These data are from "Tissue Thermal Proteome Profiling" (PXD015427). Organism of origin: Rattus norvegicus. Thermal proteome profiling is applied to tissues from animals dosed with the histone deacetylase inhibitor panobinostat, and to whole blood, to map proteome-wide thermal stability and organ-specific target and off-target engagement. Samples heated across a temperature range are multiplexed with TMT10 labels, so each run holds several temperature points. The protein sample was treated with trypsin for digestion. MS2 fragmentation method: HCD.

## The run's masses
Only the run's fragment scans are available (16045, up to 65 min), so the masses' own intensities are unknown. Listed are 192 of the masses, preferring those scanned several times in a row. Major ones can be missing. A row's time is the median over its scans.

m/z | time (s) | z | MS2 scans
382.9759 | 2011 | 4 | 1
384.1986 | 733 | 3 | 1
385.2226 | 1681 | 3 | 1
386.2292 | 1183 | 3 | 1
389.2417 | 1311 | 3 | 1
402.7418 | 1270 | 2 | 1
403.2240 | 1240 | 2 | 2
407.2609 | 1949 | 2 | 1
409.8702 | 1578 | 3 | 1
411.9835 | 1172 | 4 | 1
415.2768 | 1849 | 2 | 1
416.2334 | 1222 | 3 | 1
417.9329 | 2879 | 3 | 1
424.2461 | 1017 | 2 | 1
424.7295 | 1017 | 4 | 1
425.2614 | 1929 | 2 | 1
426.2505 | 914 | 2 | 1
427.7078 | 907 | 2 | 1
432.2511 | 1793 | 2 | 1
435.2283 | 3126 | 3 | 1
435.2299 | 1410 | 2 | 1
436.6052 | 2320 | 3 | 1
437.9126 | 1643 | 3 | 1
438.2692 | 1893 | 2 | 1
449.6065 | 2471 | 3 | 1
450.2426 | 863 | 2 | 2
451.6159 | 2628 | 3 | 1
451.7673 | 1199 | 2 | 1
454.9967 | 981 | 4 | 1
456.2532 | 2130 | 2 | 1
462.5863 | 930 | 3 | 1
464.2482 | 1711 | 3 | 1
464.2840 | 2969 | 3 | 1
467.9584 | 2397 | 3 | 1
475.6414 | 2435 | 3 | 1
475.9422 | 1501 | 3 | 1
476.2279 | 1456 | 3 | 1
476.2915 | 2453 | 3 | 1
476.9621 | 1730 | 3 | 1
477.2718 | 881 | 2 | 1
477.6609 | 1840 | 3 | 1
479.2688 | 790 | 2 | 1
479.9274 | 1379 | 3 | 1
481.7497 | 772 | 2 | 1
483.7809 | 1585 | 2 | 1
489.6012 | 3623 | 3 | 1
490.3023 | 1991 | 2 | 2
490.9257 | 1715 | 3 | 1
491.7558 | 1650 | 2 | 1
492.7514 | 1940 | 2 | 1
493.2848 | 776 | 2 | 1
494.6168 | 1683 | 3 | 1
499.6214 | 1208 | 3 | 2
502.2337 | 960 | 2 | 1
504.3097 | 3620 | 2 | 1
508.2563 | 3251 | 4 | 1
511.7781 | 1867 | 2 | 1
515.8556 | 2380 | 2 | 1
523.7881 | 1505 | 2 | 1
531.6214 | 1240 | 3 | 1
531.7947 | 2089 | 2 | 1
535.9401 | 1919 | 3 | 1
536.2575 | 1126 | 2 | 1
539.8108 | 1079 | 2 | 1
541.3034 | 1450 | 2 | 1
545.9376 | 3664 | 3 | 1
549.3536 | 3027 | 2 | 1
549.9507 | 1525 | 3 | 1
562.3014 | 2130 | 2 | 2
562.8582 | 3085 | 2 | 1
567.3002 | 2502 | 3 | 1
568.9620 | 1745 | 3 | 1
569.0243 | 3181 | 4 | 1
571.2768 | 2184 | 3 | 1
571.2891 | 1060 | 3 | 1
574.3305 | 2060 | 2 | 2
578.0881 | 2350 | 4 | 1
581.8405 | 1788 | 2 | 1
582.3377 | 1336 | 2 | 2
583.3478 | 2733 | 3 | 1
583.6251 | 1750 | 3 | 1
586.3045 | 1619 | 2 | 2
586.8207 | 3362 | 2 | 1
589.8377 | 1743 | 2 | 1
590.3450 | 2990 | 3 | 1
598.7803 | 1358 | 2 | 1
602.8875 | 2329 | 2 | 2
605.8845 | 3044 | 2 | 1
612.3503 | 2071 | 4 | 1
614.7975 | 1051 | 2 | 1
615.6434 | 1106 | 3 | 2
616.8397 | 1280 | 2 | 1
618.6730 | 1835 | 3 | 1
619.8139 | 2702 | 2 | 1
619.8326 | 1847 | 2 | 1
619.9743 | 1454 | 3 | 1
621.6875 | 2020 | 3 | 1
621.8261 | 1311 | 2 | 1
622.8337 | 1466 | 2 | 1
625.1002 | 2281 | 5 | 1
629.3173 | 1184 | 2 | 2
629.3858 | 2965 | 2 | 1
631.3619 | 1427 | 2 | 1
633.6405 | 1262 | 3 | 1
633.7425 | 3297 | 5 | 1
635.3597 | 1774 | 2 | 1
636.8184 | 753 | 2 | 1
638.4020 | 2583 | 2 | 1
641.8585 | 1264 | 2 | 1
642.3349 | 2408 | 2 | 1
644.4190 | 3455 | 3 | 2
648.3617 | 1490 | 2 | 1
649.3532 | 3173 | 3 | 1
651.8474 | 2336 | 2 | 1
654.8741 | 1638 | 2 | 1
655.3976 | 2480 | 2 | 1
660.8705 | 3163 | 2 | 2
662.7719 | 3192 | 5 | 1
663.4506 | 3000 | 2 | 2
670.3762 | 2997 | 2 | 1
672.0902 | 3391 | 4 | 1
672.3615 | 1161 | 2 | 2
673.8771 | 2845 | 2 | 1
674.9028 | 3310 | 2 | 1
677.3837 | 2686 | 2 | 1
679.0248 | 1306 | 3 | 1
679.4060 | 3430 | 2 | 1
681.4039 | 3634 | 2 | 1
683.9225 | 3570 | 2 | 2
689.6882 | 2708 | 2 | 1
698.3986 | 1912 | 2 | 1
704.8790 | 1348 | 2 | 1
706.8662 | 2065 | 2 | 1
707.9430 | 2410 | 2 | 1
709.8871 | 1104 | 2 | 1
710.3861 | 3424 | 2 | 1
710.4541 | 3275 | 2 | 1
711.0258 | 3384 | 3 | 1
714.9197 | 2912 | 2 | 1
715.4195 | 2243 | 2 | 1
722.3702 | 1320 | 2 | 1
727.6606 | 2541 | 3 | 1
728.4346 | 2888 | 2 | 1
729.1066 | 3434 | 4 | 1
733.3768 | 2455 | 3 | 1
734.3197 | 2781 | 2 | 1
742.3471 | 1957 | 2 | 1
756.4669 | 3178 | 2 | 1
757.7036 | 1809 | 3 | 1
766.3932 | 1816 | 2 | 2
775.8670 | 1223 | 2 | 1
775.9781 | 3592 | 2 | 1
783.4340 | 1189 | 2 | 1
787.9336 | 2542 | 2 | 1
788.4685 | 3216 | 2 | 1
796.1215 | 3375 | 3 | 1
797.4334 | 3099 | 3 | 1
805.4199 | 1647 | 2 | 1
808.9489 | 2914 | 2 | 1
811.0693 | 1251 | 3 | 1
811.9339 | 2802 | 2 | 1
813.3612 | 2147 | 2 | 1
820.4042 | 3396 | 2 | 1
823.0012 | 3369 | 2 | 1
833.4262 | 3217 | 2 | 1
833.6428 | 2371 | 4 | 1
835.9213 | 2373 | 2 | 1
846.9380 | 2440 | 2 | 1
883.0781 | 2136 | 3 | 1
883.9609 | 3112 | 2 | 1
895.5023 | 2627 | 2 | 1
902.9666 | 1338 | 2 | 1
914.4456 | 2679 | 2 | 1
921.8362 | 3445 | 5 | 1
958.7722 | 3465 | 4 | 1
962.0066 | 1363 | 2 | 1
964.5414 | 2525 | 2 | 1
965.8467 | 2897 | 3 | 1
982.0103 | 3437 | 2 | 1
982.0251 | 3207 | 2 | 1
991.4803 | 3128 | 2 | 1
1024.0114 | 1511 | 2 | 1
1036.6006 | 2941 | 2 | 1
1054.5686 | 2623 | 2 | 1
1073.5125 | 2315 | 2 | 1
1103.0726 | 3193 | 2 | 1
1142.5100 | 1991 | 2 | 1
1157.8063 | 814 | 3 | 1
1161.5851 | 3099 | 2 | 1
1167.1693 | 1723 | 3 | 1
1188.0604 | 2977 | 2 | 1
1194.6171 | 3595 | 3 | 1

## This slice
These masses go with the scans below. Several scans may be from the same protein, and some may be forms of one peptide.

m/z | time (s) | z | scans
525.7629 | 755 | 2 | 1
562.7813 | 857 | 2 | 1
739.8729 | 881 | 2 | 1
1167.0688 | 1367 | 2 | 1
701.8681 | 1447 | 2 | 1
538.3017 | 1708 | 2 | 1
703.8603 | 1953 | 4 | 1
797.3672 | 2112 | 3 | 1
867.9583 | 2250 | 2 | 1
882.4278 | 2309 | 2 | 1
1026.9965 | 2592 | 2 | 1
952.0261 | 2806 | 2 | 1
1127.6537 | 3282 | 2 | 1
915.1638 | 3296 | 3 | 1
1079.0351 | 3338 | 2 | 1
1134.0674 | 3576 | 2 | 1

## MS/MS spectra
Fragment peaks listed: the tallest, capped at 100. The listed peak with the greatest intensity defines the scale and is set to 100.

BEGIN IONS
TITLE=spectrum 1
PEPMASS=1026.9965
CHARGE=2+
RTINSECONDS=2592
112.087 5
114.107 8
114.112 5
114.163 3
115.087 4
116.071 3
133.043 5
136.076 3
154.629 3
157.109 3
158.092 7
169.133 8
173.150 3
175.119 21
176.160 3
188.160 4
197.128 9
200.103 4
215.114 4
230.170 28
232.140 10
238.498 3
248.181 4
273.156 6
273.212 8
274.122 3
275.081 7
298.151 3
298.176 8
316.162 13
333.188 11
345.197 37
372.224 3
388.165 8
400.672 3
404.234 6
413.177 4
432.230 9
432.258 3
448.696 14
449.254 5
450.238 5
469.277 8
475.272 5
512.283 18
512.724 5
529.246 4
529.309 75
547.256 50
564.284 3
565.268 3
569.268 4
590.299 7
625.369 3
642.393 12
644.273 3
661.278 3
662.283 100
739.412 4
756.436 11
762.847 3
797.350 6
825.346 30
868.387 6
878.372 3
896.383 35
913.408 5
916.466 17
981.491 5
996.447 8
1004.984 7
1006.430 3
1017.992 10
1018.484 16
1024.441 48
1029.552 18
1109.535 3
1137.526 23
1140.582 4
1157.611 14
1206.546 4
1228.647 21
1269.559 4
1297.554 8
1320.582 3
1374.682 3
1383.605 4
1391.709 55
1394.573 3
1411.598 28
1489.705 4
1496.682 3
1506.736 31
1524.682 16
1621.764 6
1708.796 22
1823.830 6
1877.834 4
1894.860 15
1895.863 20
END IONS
Leading candidate: (+229.16)-DSDDYAQLC(+57.02)NIPVTGR, 99%
Protein: Latent-transforming growth factor beta-binding protein 1 (Ltbp1, Q00918)
Annotation:
112.087: immonium R-NH3
133.043: immonium C(cam)
136.076: immonium Y
157.109: y1-H2O
158.092: y1-NH3
169.133: internal PV-CO
175.119: y1
197.128: internal PV
200.103: internal AQ
215.114: y2-NH3
230.170: tag ion
232.140: y2
274.122: internal LC(+57.02)
275.081: internal C(+57.02)N
298.176: internal PVT
316.162: y3-NH3
333.188: y3
345.197: b1
388.165: internal LC(+57.02)N
404.234: a2
432.230: b2
432.258: y4
512.283: y5-NH3
529.246: b3-H2O
529.309: y5
547.256: b3
625.369: y6-NH3
642.393: y6
644.273: b4-H2O
662.283: b4
739.412: y7-NH3
756.436: y7
797.350: a5
825.346: b5
868.387: a6
878.372: b6-H2O
896.383: b6
916.466: y8
996.447: a7
1006.430: b7-H2O
1017.992: precursor-H2O(2+)
1018.484: precursor-NH3(2+)
1024.441: b7
1029.552: y9
1109.535: a8
1137.526: b8
1140.582: y10-NH3
1157.611: y10
1228.647: y11
1269.559: a9
1297.554: b9
1374.682: y12-NH3
1383.605: a10
1391.709: y12
1394.573: b10-NH3
1411.598: b10
1489.705: y13-NH3
1496.682: a11
1506.736: y13
1524.682: b11
1708.796: y15

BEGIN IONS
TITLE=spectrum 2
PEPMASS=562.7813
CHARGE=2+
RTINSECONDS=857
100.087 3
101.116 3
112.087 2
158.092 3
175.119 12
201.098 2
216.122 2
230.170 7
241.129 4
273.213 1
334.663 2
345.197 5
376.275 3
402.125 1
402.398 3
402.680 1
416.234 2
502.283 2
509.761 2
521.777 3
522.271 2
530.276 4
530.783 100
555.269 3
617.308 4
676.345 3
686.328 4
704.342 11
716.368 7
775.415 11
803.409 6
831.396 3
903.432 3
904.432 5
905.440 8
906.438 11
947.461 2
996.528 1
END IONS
Leading candidate: (+229.16)-DANSSVM(+15.99)R, 99%
Protein: Transportin 3 (Tnpo3, D4AAM0)
Annotation:
112.087: immonium R-NH3
158.092: y1-NH3
175.119: y1
230.170: tag ion
345.197: b1
416.234: b2
502.283: a3
530.276: b3
530.783: precursor-CH4SO(2+)
617.308: b4
676.345: a5
686.328: b5-H2O
704.342: b5
716.368: y7-CH4SO
775.415: a6
803.409: b6

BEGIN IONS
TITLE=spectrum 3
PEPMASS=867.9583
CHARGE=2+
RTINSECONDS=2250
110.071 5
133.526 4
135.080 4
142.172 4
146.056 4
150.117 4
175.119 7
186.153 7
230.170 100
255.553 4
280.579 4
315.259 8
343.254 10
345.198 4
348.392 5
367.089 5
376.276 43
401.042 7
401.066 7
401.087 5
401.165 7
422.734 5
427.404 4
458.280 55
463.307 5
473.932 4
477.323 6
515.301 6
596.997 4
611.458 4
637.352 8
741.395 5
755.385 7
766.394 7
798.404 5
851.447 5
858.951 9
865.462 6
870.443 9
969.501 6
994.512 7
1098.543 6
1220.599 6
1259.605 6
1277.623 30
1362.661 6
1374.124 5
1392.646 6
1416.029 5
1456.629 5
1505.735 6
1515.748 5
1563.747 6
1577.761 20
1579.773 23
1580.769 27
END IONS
Leading candidate: (+229.16)-LDGPEEVEC(+57.02)TK(+229.16), 90%
Protein: Beta-2-glycoprotein 1 (Apoh, P26644)
Annotation:
230.170: tag ion
315.259: a1
343.254: b1
376.276: y1
458.280: b2
477.323: y2
515.301: b3
637.352: y3
741.395: b5
766.394: y4
858.951: precursor-H2O(2+)
865.462: y5
870.443: b6
969.501: b7
994.512: y6
1098.543: b8
1220.599: y8
1259.605: y9-H2O
1277.623: y9
1392.646: y10

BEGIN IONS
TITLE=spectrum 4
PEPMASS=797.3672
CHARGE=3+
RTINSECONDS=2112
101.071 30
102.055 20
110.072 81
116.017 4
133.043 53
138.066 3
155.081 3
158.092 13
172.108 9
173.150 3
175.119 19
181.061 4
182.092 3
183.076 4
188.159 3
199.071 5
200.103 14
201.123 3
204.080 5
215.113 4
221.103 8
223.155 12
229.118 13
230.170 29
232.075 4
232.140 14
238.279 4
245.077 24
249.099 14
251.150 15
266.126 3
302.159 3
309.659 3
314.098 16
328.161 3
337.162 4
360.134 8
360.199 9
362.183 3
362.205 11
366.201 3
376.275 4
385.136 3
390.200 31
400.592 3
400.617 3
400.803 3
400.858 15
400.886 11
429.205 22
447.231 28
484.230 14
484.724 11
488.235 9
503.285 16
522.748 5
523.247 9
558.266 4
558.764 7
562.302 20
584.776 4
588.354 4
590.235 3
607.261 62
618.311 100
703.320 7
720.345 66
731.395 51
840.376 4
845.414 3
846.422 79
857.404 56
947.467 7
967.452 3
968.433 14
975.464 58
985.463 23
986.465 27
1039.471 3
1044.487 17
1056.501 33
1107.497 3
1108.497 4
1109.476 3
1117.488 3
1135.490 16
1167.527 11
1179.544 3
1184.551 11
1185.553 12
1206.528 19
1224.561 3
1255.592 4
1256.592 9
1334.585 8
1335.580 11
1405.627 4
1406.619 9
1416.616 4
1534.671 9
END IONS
Leading candidate: (+229.16)-C(+57.02)IDIDEC(+57.02)AQAQHLC(+57.02)SQGR, 99%
Protein: Latent-transforming growth factor beta-binding protein 1 (Ltbp1, Q00918)
Annotation:
101.071: immonium Q
102.055: immonium E
110.072: immonium H
133.043: immonium C(cam)
158.092: y1-NH3
172.108: internal AQ-CO
175.119: y1
200.103: internal AQ
201.123: internal ID-CO
204.080: internal C(+57.02)A-CO
215.113: y2-NH3
223.155: internal HL-CO
229.118: internal ID
230.170: tag ion
232.075: internal C(+57.02)A
232.140: y2
245.077: internal DE
251.150: internal HL
266.126: internal QH
328.161: internal QAQ
337.162: internal AQH
360.134: internal C(+57.02)AQ
360.199: y3
362.205: a1
390.200: b1
429.205: y7(2+)
447.231: y4
484.230: y8-H2O(2+)
484.724: y8-NH3(2+)
503.285: b2
590.235: y5-NH3
607.261: y5
618.311: b3
703.320: y6-NH3
720.345: y6
731.395: b4
840.376: y7-NH3
846.422: b5
857.404: y7
947.467: a6
967.452: y8-H2O
968.433: y8-NH3
975.464: b6
985.463: y8
986.465: y8 13C
1039.471: y9-NH3
1056.501: y9
1107.497: a7
1108.497: b17(2+)
1117.488: b7-H2O
1135.490: b7
1167.527: y10-NH3
1184.551: y10
1185.553: y10 13C
1206.528: b8
1255.592: y11
1334.585: b9
1335.580: b9 13C
1405.627: b10

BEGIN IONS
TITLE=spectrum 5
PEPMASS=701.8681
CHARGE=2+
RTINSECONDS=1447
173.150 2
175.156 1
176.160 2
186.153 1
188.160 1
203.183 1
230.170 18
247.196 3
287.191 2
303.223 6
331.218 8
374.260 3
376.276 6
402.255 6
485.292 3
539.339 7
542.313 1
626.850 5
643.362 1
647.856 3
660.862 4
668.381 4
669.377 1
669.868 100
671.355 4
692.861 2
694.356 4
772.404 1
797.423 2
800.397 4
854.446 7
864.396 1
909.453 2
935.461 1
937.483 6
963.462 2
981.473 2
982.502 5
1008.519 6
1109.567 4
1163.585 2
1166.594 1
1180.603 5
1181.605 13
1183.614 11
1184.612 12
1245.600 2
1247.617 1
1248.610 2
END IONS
Leading candidate: (+229.16)-TAM(+15.99)GEEYK(+229.16), 99%
Protein: Tryptophan--tRNA ligase, cytoplasmic (Wars1, Q6P7B0)
Annotation:
230.170: tag ion
303.223: a1
331.218: b1
374.260: a2
376.276: y1
402.255: b2
485.292: b3-CH4SO
539.339: y2
542.313: b4-CH4SO
668.381: y3
669.868: precursor-CH4SO(2+)
671.355: b5-CH4SO
692.861: precursor-H2O(2+)
797.423: y4
800.397: b6-CH4SO
854.446: y5
864.396: b6
937.483: y6-CH4SO
963.462: b7-CH4SO
1008.519: y7-CH4SO

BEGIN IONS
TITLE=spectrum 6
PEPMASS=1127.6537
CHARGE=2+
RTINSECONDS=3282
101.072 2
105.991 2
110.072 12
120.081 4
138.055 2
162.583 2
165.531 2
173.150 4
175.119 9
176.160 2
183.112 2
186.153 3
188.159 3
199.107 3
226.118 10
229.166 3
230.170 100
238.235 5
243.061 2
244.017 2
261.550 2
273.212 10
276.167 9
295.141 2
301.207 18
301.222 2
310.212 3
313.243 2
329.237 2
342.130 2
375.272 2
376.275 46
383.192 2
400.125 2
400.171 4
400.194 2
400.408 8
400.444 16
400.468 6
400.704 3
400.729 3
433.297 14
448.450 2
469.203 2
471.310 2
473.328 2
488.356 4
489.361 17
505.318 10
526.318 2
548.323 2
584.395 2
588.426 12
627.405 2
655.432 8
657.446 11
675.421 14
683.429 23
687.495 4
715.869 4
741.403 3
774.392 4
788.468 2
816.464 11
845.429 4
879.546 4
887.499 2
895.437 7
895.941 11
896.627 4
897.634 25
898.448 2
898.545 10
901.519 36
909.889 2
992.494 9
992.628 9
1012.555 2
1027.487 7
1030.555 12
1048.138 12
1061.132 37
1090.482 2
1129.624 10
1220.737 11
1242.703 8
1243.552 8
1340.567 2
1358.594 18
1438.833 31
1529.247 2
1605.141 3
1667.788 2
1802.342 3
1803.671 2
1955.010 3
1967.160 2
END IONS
Leading candidate: not identified

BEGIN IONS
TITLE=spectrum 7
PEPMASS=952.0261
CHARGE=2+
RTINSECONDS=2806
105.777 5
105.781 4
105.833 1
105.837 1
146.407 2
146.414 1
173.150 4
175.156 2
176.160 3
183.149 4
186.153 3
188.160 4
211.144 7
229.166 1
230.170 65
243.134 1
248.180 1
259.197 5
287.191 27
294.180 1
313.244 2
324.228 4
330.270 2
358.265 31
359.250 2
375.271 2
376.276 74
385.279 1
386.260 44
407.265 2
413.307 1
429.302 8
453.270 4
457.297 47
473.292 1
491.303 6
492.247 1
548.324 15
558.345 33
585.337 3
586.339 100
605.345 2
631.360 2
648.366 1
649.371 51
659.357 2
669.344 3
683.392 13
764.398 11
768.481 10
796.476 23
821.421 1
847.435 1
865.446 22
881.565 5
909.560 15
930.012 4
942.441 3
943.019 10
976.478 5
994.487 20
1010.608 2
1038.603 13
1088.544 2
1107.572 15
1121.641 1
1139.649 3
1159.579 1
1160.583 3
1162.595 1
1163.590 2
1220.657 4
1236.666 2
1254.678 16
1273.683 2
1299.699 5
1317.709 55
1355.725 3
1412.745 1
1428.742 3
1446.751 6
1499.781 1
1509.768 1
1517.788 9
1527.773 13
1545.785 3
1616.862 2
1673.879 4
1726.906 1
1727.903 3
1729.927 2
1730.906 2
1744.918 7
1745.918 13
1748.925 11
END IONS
Leading candidate: (+229.16)-GVAEPLLETDTGDK(+229.16), 99%
Protein: Alpha-mannosidase (Man2b1, F7FG85)
Annotation:
183.149: internal PL-CO
211.144: internal PL
230.170: tag ion
243.134: internal LE
259.197: a1
287.191: b1
324.228: internal PLL
358.265: a2
359.250: y1-NH3
376.276: y1
386.260: b2
429.302: a3
453.270: internal EPLL
457.297: b3
473.292: y2-H2O
491.303: y2
548.324: y3
558.345: a4
586.339: b4
631.360: y4-H2O
649.371: y4
659.357: y10(2+)
669.344: internal PLLETD
683.392: b5
764.398: y5
768.481: a6
796.476: b6
847.435: y6-H2O
865.446: y6
881.565: a7
909.560: b7
943.019: precursor-H2O(2+)
976.478: y7-H2O
994.487: y7
1010.608: a8
1038.603: b8
1107.572: y8
1121.641: b9-H2O
1139.649: b9
1220.657: y9
1236.666: b10-H2O
1254.678: b10
1299.699: y10-H2O
1317.709: y10
1355.725: b11
1412.745: b12
1428.742: y11-H2O
1446.751: y11
1499.781: y12-H2O
1509.768: b13-H2O
1517.788: y12
1527.773: b13
1616.862: y13

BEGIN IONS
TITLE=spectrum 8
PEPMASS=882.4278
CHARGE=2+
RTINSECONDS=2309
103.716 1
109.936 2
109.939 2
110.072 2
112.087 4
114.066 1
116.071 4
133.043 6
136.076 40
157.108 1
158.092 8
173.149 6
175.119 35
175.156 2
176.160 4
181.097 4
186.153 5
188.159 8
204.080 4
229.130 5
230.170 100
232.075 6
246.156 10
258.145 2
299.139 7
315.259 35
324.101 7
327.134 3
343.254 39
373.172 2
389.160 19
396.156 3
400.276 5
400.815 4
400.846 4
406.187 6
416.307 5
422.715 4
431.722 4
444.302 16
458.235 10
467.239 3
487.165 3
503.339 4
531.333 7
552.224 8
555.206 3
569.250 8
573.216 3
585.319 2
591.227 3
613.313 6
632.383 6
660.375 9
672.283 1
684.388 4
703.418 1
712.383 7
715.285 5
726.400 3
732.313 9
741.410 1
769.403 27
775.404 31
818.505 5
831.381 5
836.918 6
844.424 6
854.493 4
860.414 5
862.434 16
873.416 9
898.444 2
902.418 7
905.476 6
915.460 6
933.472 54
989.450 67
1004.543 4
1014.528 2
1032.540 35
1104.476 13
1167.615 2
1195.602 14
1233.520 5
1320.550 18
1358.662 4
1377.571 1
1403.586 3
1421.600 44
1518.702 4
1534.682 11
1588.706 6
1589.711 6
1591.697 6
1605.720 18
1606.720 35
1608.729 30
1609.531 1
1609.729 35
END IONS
Leading candidate: (+229.16)-LTSEDSAVYYC(+57.02)AR, 99%
Protein: Ig-like domain-containing protein (A0ABK0LPY2)
Annotation:
112.087: immonium R-NH3
133.043: immonium C(cam)
136.076: immonium Y
157.108: y1-H2O
158.092: y1-NH3
175.119: y1
204.080: internal C(+57.02)A-CO
229.130: y2-NH3
230.170: tag ion
232.075: internal C(+57.02)A
246.156: y2
258.145: internal SAV
299.139: internal YY-CO
315.259: a1
324.101: internal YC(+57.02)
327.134: internal YY
343.254: b1
373.172: internal DSAV
389.160: y3-NH3
406.187: y3
416.307: a2
444.302: b2
487.165: internal YYC(+57.02)
503.339: a3
531.333: b3
552.224: y4-NH3
569.250: y4
632.383: a4
660.375: b4
715.285: y5-NH3
732.313: y5
775.404: b5
831.381: y6
844.424: b6-H2O
862.434: b6
873.416: precursor-H2O(2+)
902.418: y7
905.476: a7
915.460: b7-H2O
933.472: b7
989.450: y8
1004.543: a8
1014.528: b8-H2O
1032.540: b8
1104.476: y9
1167.615: a9
1195.602: b9
1233.520: y10
1320.550: y11
1358.662: b10
1403.586: y12-H2O
1421.600: y12
1518.702: b11

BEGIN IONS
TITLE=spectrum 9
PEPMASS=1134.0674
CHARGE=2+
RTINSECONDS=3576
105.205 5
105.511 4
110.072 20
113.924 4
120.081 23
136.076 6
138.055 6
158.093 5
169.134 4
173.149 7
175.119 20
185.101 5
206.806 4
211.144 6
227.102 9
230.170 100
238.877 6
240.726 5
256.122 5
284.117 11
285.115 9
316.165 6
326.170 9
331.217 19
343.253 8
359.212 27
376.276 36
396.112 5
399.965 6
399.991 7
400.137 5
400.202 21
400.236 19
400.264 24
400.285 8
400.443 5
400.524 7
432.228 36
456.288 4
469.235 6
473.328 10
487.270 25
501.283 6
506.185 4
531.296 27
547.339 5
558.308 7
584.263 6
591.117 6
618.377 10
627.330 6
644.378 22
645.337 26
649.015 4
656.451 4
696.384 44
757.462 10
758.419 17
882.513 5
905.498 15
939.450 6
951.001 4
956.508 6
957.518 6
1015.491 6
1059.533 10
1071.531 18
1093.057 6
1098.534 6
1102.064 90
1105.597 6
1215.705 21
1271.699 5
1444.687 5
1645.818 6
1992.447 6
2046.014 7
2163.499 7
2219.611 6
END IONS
Leading candidate: (+229.16)-EQASLFAQM(+15.99)GFDGFFLGR with an M+1 precursor, 99%
Protein: Alpha-mannosidase (Man2b1, F7FG85)
Annotation:
120.081: immonium F
158.093: y1-NH3
175.119: y1
230.170: tag ion
331.217: a1
359.212: b1
487.270: b2
558.308: b3
627.330: b4-H2O
645.337: b4
696.384: y6
758.419: b5
905.498: b6
1015.491: y9
1098.534: y10-CH4SO

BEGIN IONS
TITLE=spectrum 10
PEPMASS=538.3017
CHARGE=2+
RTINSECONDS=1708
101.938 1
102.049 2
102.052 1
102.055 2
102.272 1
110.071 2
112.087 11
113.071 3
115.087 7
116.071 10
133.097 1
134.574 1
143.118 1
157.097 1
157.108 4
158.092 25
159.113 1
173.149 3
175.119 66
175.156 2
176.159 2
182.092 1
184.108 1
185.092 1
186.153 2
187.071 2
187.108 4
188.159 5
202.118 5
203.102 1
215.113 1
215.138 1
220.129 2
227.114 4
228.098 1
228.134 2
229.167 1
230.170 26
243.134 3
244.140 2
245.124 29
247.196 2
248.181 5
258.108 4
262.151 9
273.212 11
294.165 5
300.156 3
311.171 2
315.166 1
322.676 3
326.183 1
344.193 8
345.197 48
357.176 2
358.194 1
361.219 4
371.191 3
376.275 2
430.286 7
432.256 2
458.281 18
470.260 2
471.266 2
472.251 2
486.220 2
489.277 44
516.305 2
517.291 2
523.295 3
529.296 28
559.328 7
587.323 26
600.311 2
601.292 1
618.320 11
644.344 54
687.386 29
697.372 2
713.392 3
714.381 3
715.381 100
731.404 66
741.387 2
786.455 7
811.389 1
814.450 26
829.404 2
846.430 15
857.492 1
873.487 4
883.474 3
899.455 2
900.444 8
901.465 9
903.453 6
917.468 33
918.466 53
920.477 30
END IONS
Leading candidate: (+229.16)-DLEGAVSR, 99%
Protein: Pinin (Pnn, D3ZAY8)
Annotation:
102.055: immonium E
112.087: immonium R-NH3
157.108: y1-H2O
158.092: y1-NH3
159.113: internal VS-CO
175.119: y1
187.071: internal EG
187.108: internal VS
215.138: internal LE-CO
228.134: internal GAV
230.170: tag ion
243.134: internal LE
244.140: y2-H2O
245.124: y2-NH3
258.108: internal EGA
262.151: y2
300.156: internal LEG
315.166: internal GAVS
344.193: y3-NH3
345.197: b1
357.176: internal EGAV
361.219: y3
371.191: internal LEGA
430.286: a2
432.256: y4
458.281: b2
471.266: y5-H2O
472.251: y5-NH3
489.277: y5
529.296: precursor-H2O(2+)
559.328: a3
587.323: b3
600.311: y6-H2O
601.292: y6-NH3
618.320: y6
644.344: b4
687.386: a5
697.372: b5-H2O
713.392: y7-H2O
714.381: y7-NH3
715.381: b5
731.404: y7
786.455: a6
814.450: b6
883.474: b7-H2O

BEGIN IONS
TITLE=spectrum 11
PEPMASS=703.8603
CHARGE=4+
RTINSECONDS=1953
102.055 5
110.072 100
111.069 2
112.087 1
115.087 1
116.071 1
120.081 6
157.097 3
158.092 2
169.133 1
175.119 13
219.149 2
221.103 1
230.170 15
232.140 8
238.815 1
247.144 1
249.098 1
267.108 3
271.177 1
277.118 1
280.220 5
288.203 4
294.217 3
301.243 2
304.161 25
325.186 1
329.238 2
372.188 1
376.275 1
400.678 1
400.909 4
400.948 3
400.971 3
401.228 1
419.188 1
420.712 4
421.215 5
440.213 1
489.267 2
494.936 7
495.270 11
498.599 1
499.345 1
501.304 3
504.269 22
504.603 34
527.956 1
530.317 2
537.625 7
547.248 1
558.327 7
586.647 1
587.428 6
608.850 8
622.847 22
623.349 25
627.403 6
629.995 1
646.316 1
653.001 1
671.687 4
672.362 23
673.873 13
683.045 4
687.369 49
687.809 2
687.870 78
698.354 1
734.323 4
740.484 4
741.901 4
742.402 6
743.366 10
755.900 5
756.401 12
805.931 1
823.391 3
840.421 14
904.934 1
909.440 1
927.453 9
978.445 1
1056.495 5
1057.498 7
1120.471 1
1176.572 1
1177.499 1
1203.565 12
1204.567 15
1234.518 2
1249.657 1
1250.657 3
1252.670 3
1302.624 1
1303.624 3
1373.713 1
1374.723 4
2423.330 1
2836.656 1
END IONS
Leading candidate: (+229.16)-K(+229.16)PSTEGGEEHVFESPPVQDER, 99%
Protein: SAM and SH3 domain containing 1 (Sash1, A0A8I6GLI1)
Annotation:
102.055: immonium E
110.072: immonium H
112.087: immonium R-NH3
120.081: immonium F
158.092: y1-NH3
175.119: y1
219.149: internal VF-CO
230.170: tag ion
247.144: internal VF
249.098: internal EH-H2O
267.108: internal EH
277.118: internal FE
294.217: b1(2+)
304.161: y2
325.186: internal PVQ
372.188: y6(2+)
419.188: y3
420.712: y7(2+)
440.213: internal PVQD
501.304: b5(2+)
504.269: b10(3+)
504.603: b10(3+) 13C
547.248: y4
558.327: b7(2+)
587.428: b1
622.847: b8(2+)
623.349: b8(2+) 13C
646.316: y5
687.369: b9(2+)
687.870: b9(2+) 13C
743.366: y6
755.900: b10(2+)
823.391: y7-NH3
840.421: y7
909.440: y8-H2O
927.453: y8
1056.495: y9
1057.498: y9 13C
1203.565: y10
1204.567: y10 13C
1302.624: y11

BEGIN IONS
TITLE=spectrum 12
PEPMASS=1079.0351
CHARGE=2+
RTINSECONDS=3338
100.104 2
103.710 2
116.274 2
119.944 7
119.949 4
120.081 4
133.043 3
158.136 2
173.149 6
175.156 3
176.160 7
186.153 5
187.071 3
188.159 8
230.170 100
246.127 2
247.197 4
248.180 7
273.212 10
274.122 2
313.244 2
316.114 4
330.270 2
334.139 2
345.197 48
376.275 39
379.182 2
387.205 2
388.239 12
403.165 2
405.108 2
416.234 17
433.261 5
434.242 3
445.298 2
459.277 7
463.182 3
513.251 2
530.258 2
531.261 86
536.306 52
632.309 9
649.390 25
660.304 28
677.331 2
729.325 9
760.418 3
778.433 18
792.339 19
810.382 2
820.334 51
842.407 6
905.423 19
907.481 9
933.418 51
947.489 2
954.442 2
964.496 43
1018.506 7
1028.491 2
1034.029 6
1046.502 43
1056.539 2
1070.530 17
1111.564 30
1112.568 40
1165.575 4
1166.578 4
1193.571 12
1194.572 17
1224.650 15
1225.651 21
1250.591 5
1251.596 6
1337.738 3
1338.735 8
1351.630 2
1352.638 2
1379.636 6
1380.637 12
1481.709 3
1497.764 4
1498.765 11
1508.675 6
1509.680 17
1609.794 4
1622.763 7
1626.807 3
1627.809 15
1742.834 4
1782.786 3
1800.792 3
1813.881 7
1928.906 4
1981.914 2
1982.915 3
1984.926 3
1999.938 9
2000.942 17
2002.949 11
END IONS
Leading candidate: (+229.16)-DADEC(+57.02)LLFGEEIC(+57.02)K(+229.16), 99%
Protein: Latent-transforming growth factor beta-binding protein 1 (Ltbp1, Q00918)
Annotation:
120.081: immonium F
133.043: immonium C(cam)
187.071: internal AD
230.170: tag ion
246.127: internal C(+57.02)L-CO
274.122: internal C(+57.02)L
316.114: internal ADE
334.139: internal FGE
345.197: b1
376.275: y1
387.205: internal C(+57.02)LL
388.239: a2
403.165: internal EC(+57.02)L
405.108: internal DEC(+57.02)
416.234: b2
463.182: internal FGEE
513.251: b3-H2O
531.261: b3
536.306: y2
632.309: a4
649.390: y3
660.304: b4
760.418: y4-H2O
778.433: y4
792.339: a5
820.334: b5
905.423: a6
907.481: y5
933.418: b6
964.496: y6
1018.506: a7
1028.491: b7-H2O
1046.502: b7
1070.530: precursor-NH3(2+)
1111.564: y7
1112.568: y7 13C
1165.575: a8
1166.578: a8 13C
1193.571: b8
1194.572: b8 13C
1224.650: y8
1225.651: y8 13C
1250.591: b9
1251.596: b9 13C
1337.738: y9
1351.630: a10
1352.638: a10 13C
1379.636: b10
1497.764: y10
1508.675: b11
1626.807: y11

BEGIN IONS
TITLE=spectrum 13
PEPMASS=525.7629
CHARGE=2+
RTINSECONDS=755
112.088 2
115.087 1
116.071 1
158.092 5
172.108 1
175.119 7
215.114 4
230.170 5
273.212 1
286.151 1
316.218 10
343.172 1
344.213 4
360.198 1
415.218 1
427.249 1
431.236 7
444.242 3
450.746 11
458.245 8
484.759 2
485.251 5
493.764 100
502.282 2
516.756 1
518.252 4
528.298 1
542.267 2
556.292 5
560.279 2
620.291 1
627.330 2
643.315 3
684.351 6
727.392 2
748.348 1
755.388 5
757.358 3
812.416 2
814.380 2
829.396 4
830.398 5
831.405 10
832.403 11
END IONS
Leading candidate: (+229.16)-NM(+15.99)EAGAGR, 99%
Protein: Triokinase/FMN cyclase (Tkfc, Q4KLZ6)
Annotation:
112.088: immonium R-NH3
158.092: y1-NH3
175.119: y1
215.114: y2-NH3
230.170: tag ion
286.151: y3-NH3
316.218: a1
343.172: y4-NH3
344.213: b1
360.198: y4
427.249: b2-CH4SO
431.236: y5
493.764: precursor-CH4SO(2+)
516.756: precursor-H2O(2+)
542.267: y6-H2O
556.292: b3-CH4SO
560.279: y6
620.291: b3
627.330: b4-CH4SO
643.315: y7-CH4SO
684.351: b5-CH4SO
748.348: b5
755.388: b6-CH4SO

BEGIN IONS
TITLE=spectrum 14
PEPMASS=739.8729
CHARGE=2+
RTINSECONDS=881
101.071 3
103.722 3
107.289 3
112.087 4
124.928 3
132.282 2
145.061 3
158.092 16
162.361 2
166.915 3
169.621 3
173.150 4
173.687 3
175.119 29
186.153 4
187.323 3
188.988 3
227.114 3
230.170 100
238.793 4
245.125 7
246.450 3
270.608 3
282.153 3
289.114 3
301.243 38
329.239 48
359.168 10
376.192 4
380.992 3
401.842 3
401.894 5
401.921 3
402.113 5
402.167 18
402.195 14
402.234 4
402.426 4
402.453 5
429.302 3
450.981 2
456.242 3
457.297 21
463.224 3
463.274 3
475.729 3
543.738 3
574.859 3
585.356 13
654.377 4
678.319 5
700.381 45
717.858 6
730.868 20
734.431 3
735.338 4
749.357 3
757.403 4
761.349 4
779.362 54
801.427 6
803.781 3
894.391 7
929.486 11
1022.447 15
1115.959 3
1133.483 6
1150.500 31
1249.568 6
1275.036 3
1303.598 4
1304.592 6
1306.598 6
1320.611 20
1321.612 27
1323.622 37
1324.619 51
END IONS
Leading candidate: (+229.16)-VQQDTQSSGGSR, 99%
Protein: Latent-transforming growth factor beta-binding protein 1 (Ltbp1, Q00918)
Annotation:
101.071: immonium Q
112.087: immonium R-NH3
145.061: internal SG
158.092: y1-NH3
175.119: y1
230.170: tag ion
245.125: y2-NH3
289.114: internal SSGG
301.243: a1
329.239: b1
359.168: y4-NH3
376.192: y4
429.302: a2
457.297: b2
463.224: y5
585.356: b3
678.319: y7
700.381: b4
730.868: precursor-H2O(2+)
761.349: y8-H2O
779.362: y8
801.427: b5
894.391: y9
929.486: b6
1022.447: y10
1133.483: y11-NH3
1150.500: y11

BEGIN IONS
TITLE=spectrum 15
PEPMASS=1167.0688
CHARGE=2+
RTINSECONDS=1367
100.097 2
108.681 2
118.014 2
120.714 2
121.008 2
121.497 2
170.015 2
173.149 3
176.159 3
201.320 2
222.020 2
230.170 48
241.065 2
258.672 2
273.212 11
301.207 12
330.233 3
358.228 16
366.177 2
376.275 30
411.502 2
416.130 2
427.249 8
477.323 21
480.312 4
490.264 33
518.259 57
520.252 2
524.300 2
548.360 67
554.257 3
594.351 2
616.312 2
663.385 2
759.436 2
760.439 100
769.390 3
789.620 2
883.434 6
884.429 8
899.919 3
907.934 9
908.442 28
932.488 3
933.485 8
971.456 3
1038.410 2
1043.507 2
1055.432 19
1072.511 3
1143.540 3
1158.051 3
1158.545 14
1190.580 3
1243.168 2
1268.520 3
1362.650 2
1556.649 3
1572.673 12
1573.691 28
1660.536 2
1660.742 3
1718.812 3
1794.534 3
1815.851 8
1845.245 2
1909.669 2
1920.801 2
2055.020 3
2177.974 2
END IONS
Leading candidate: (+229.16)-AGC(+57.02)PPGNSTAGSNGDPDATK(+229.16) with an M+1 precursor, 85% or (+229.16)-AGC(+57.02)PPGN(+0.98)STAGSNGDPDATK(+229.16), 10%
Protein: Tryptophan--tRNA ligase, cytoplasmic (Wars1, Q6P7B0)
Annotation (top candidate):
230.170: tag ion
273.212: a1
301.207: b1
330.233: a2
358.228: b2
366.177: internal PPGN
376.275: y1
477.323: y2
490.264: a3
518.259: b3
548.360: y3
554.257: internal PPGNST
663.385: y4
760.439: y5
769.390: b6
883.434: b7
884.429: b7 13C
907.934: y17(2+)
908.442: y17(2+) 13C
932.488: y7
933.485: y7 13C
1158.051: precursor-NH3(2+)
1158.545: precursor-NH3(2+) 13C
1190.580: y10
1362.650: y12
1572.673: b15

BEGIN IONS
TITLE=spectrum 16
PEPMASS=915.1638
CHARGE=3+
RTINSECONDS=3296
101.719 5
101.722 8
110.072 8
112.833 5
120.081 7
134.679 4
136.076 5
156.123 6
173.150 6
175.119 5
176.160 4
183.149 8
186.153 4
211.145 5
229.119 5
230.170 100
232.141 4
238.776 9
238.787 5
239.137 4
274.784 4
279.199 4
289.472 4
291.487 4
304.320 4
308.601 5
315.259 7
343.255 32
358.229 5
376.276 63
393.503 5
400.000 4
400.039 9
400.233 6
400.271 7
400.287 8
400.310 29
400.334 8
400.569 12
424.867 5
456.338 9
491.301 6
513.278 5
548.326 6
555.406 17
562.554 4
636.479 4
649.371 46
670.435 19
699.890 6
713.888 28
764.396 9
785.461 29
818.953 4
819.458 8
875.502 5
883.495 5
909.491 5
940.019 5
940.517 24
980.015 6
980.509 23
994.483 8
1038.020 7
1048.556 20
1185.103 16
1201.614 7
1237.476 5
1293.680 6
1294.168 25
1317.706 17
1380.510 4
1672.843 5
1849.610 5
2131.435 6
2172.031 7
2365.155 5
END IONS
Relative to scan 7, the neutral mass is about 840.43 Da heavier. Recurring here: that scan's y1, y2, y3, y4, y5, y7 and y10.
Leading candidate: (+229.16)-LLVDDERGVAEPLLETDTGDK(+229.16), 99%
Protein: Alpha-mannosidase (Man2b1, F7FG85)
Annotation:
230.170: tag ion
315.259: a1
343.255: b1
376.276: y1
456.338: b2
491.301: y2
548.326: y3
555.406: b3
649.371: y4
670.435: b4
713.888: b11(2+)
764.396: y5
785.461: b5
818.953: b13(2+)
819.458: b13(2+) 13C
875.502: b14(2+)
909.491: precursor-NH3(3+)
940.019: b15(2+)
980.015: y16(2+)
994.483: y7
1317.706: y10
2172.031: y18-NH3

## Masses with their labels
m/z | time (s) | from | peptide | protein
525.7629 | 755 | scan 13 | (+229.16)-NM(+15.99)EAGAGR | Tkfc
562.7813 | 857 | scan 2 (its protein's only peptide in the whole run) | (+229.16)-DANSSVM(+15.99)R | Tnpo3 (rests on one peptide)
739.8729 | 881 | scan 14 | (+229.16)-VQQDTQSSGGSR | Ltbp1
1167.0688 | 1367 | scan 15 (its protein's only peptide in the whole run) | (+229.16)-AGC(+57.02)PPGNSTAGSNGDPDATK(+229.16) with an M+1 precursor | Wars1 (rests on one peptide)
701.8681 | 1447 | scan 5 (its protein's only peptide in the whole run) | (+229.16)-TAM(+15.99)GEEYK(+229.16) | Wars1 (rests on one peptide)
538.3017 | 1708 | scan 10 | (+229.16)-DLEGAVSR | Pnn
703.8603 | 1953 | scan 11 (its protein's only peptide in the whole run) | (+229.16)-K(+229.16)PSTEGGEEHVFESPPVQDER | Sash1 (rests on one peptide)
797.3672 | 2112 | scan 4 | (+229.16)-C(+57.02)IDIDEC(+57.02)AQAQHLC(+57.02)SQGR | Ltbp1
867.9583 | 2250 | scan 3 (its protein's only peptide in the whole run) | (+229.16)-LDGPEEVEC(+57.02)TK(+229.16) | Apoh (rests on one peptide)
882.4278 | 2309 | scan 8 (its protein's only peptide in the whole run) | (+229.16)-LTSEDSAVYYC(+57.02)AR | Ig-like domain-containing protein (A0ABK0LPY2) (rests on one peptide)
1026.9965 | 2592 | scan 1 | (+229.16)-DSDDYAQLC(+57.02)NIPVTGR | Ltbp1
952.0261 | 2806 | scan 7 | (+229.16)-GVAEPLLETDTGDK(+229.16) | Man2b1
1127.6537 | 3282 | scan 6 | unknown | -
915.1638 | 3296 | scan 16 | (+229.16)-LLVDDERGVAEPLLETDTGDK(+229.16) | Man2b1
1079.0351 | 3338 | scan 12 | (+229.16)-DADEC(+57.02)LLFGEEIC(+57.02)K(+229.16) | Ltbp1
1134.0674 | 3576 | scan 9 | (+229.16)-EQASLFAQM(+15.99)GFDGFFLGR with an M+1 precursor | Man2b1

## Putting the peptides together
- Scans 1, 4, 12 and 14: 4 peptides of Latent-transforming growth factor beta-binding protein 1 (Ltbp1, Q00918). These scans cover residues 137-148, 905-922, 1415-1428 and 1560-1575 of its 1712 residues.
- Scans 5 and 15: 2 peptides of Tryptophan--tRNA ligase, cytoplasmic (Wars1, Q6P7B0). These scans cover residues 56-83 of its 481 residues.
- Scans 7, 9 and 16: 3 peptides of Alpha-mannosidase (Man2b1, F7FG85). These scans cover residues 214-231 and 828-848 of its 1020 residues.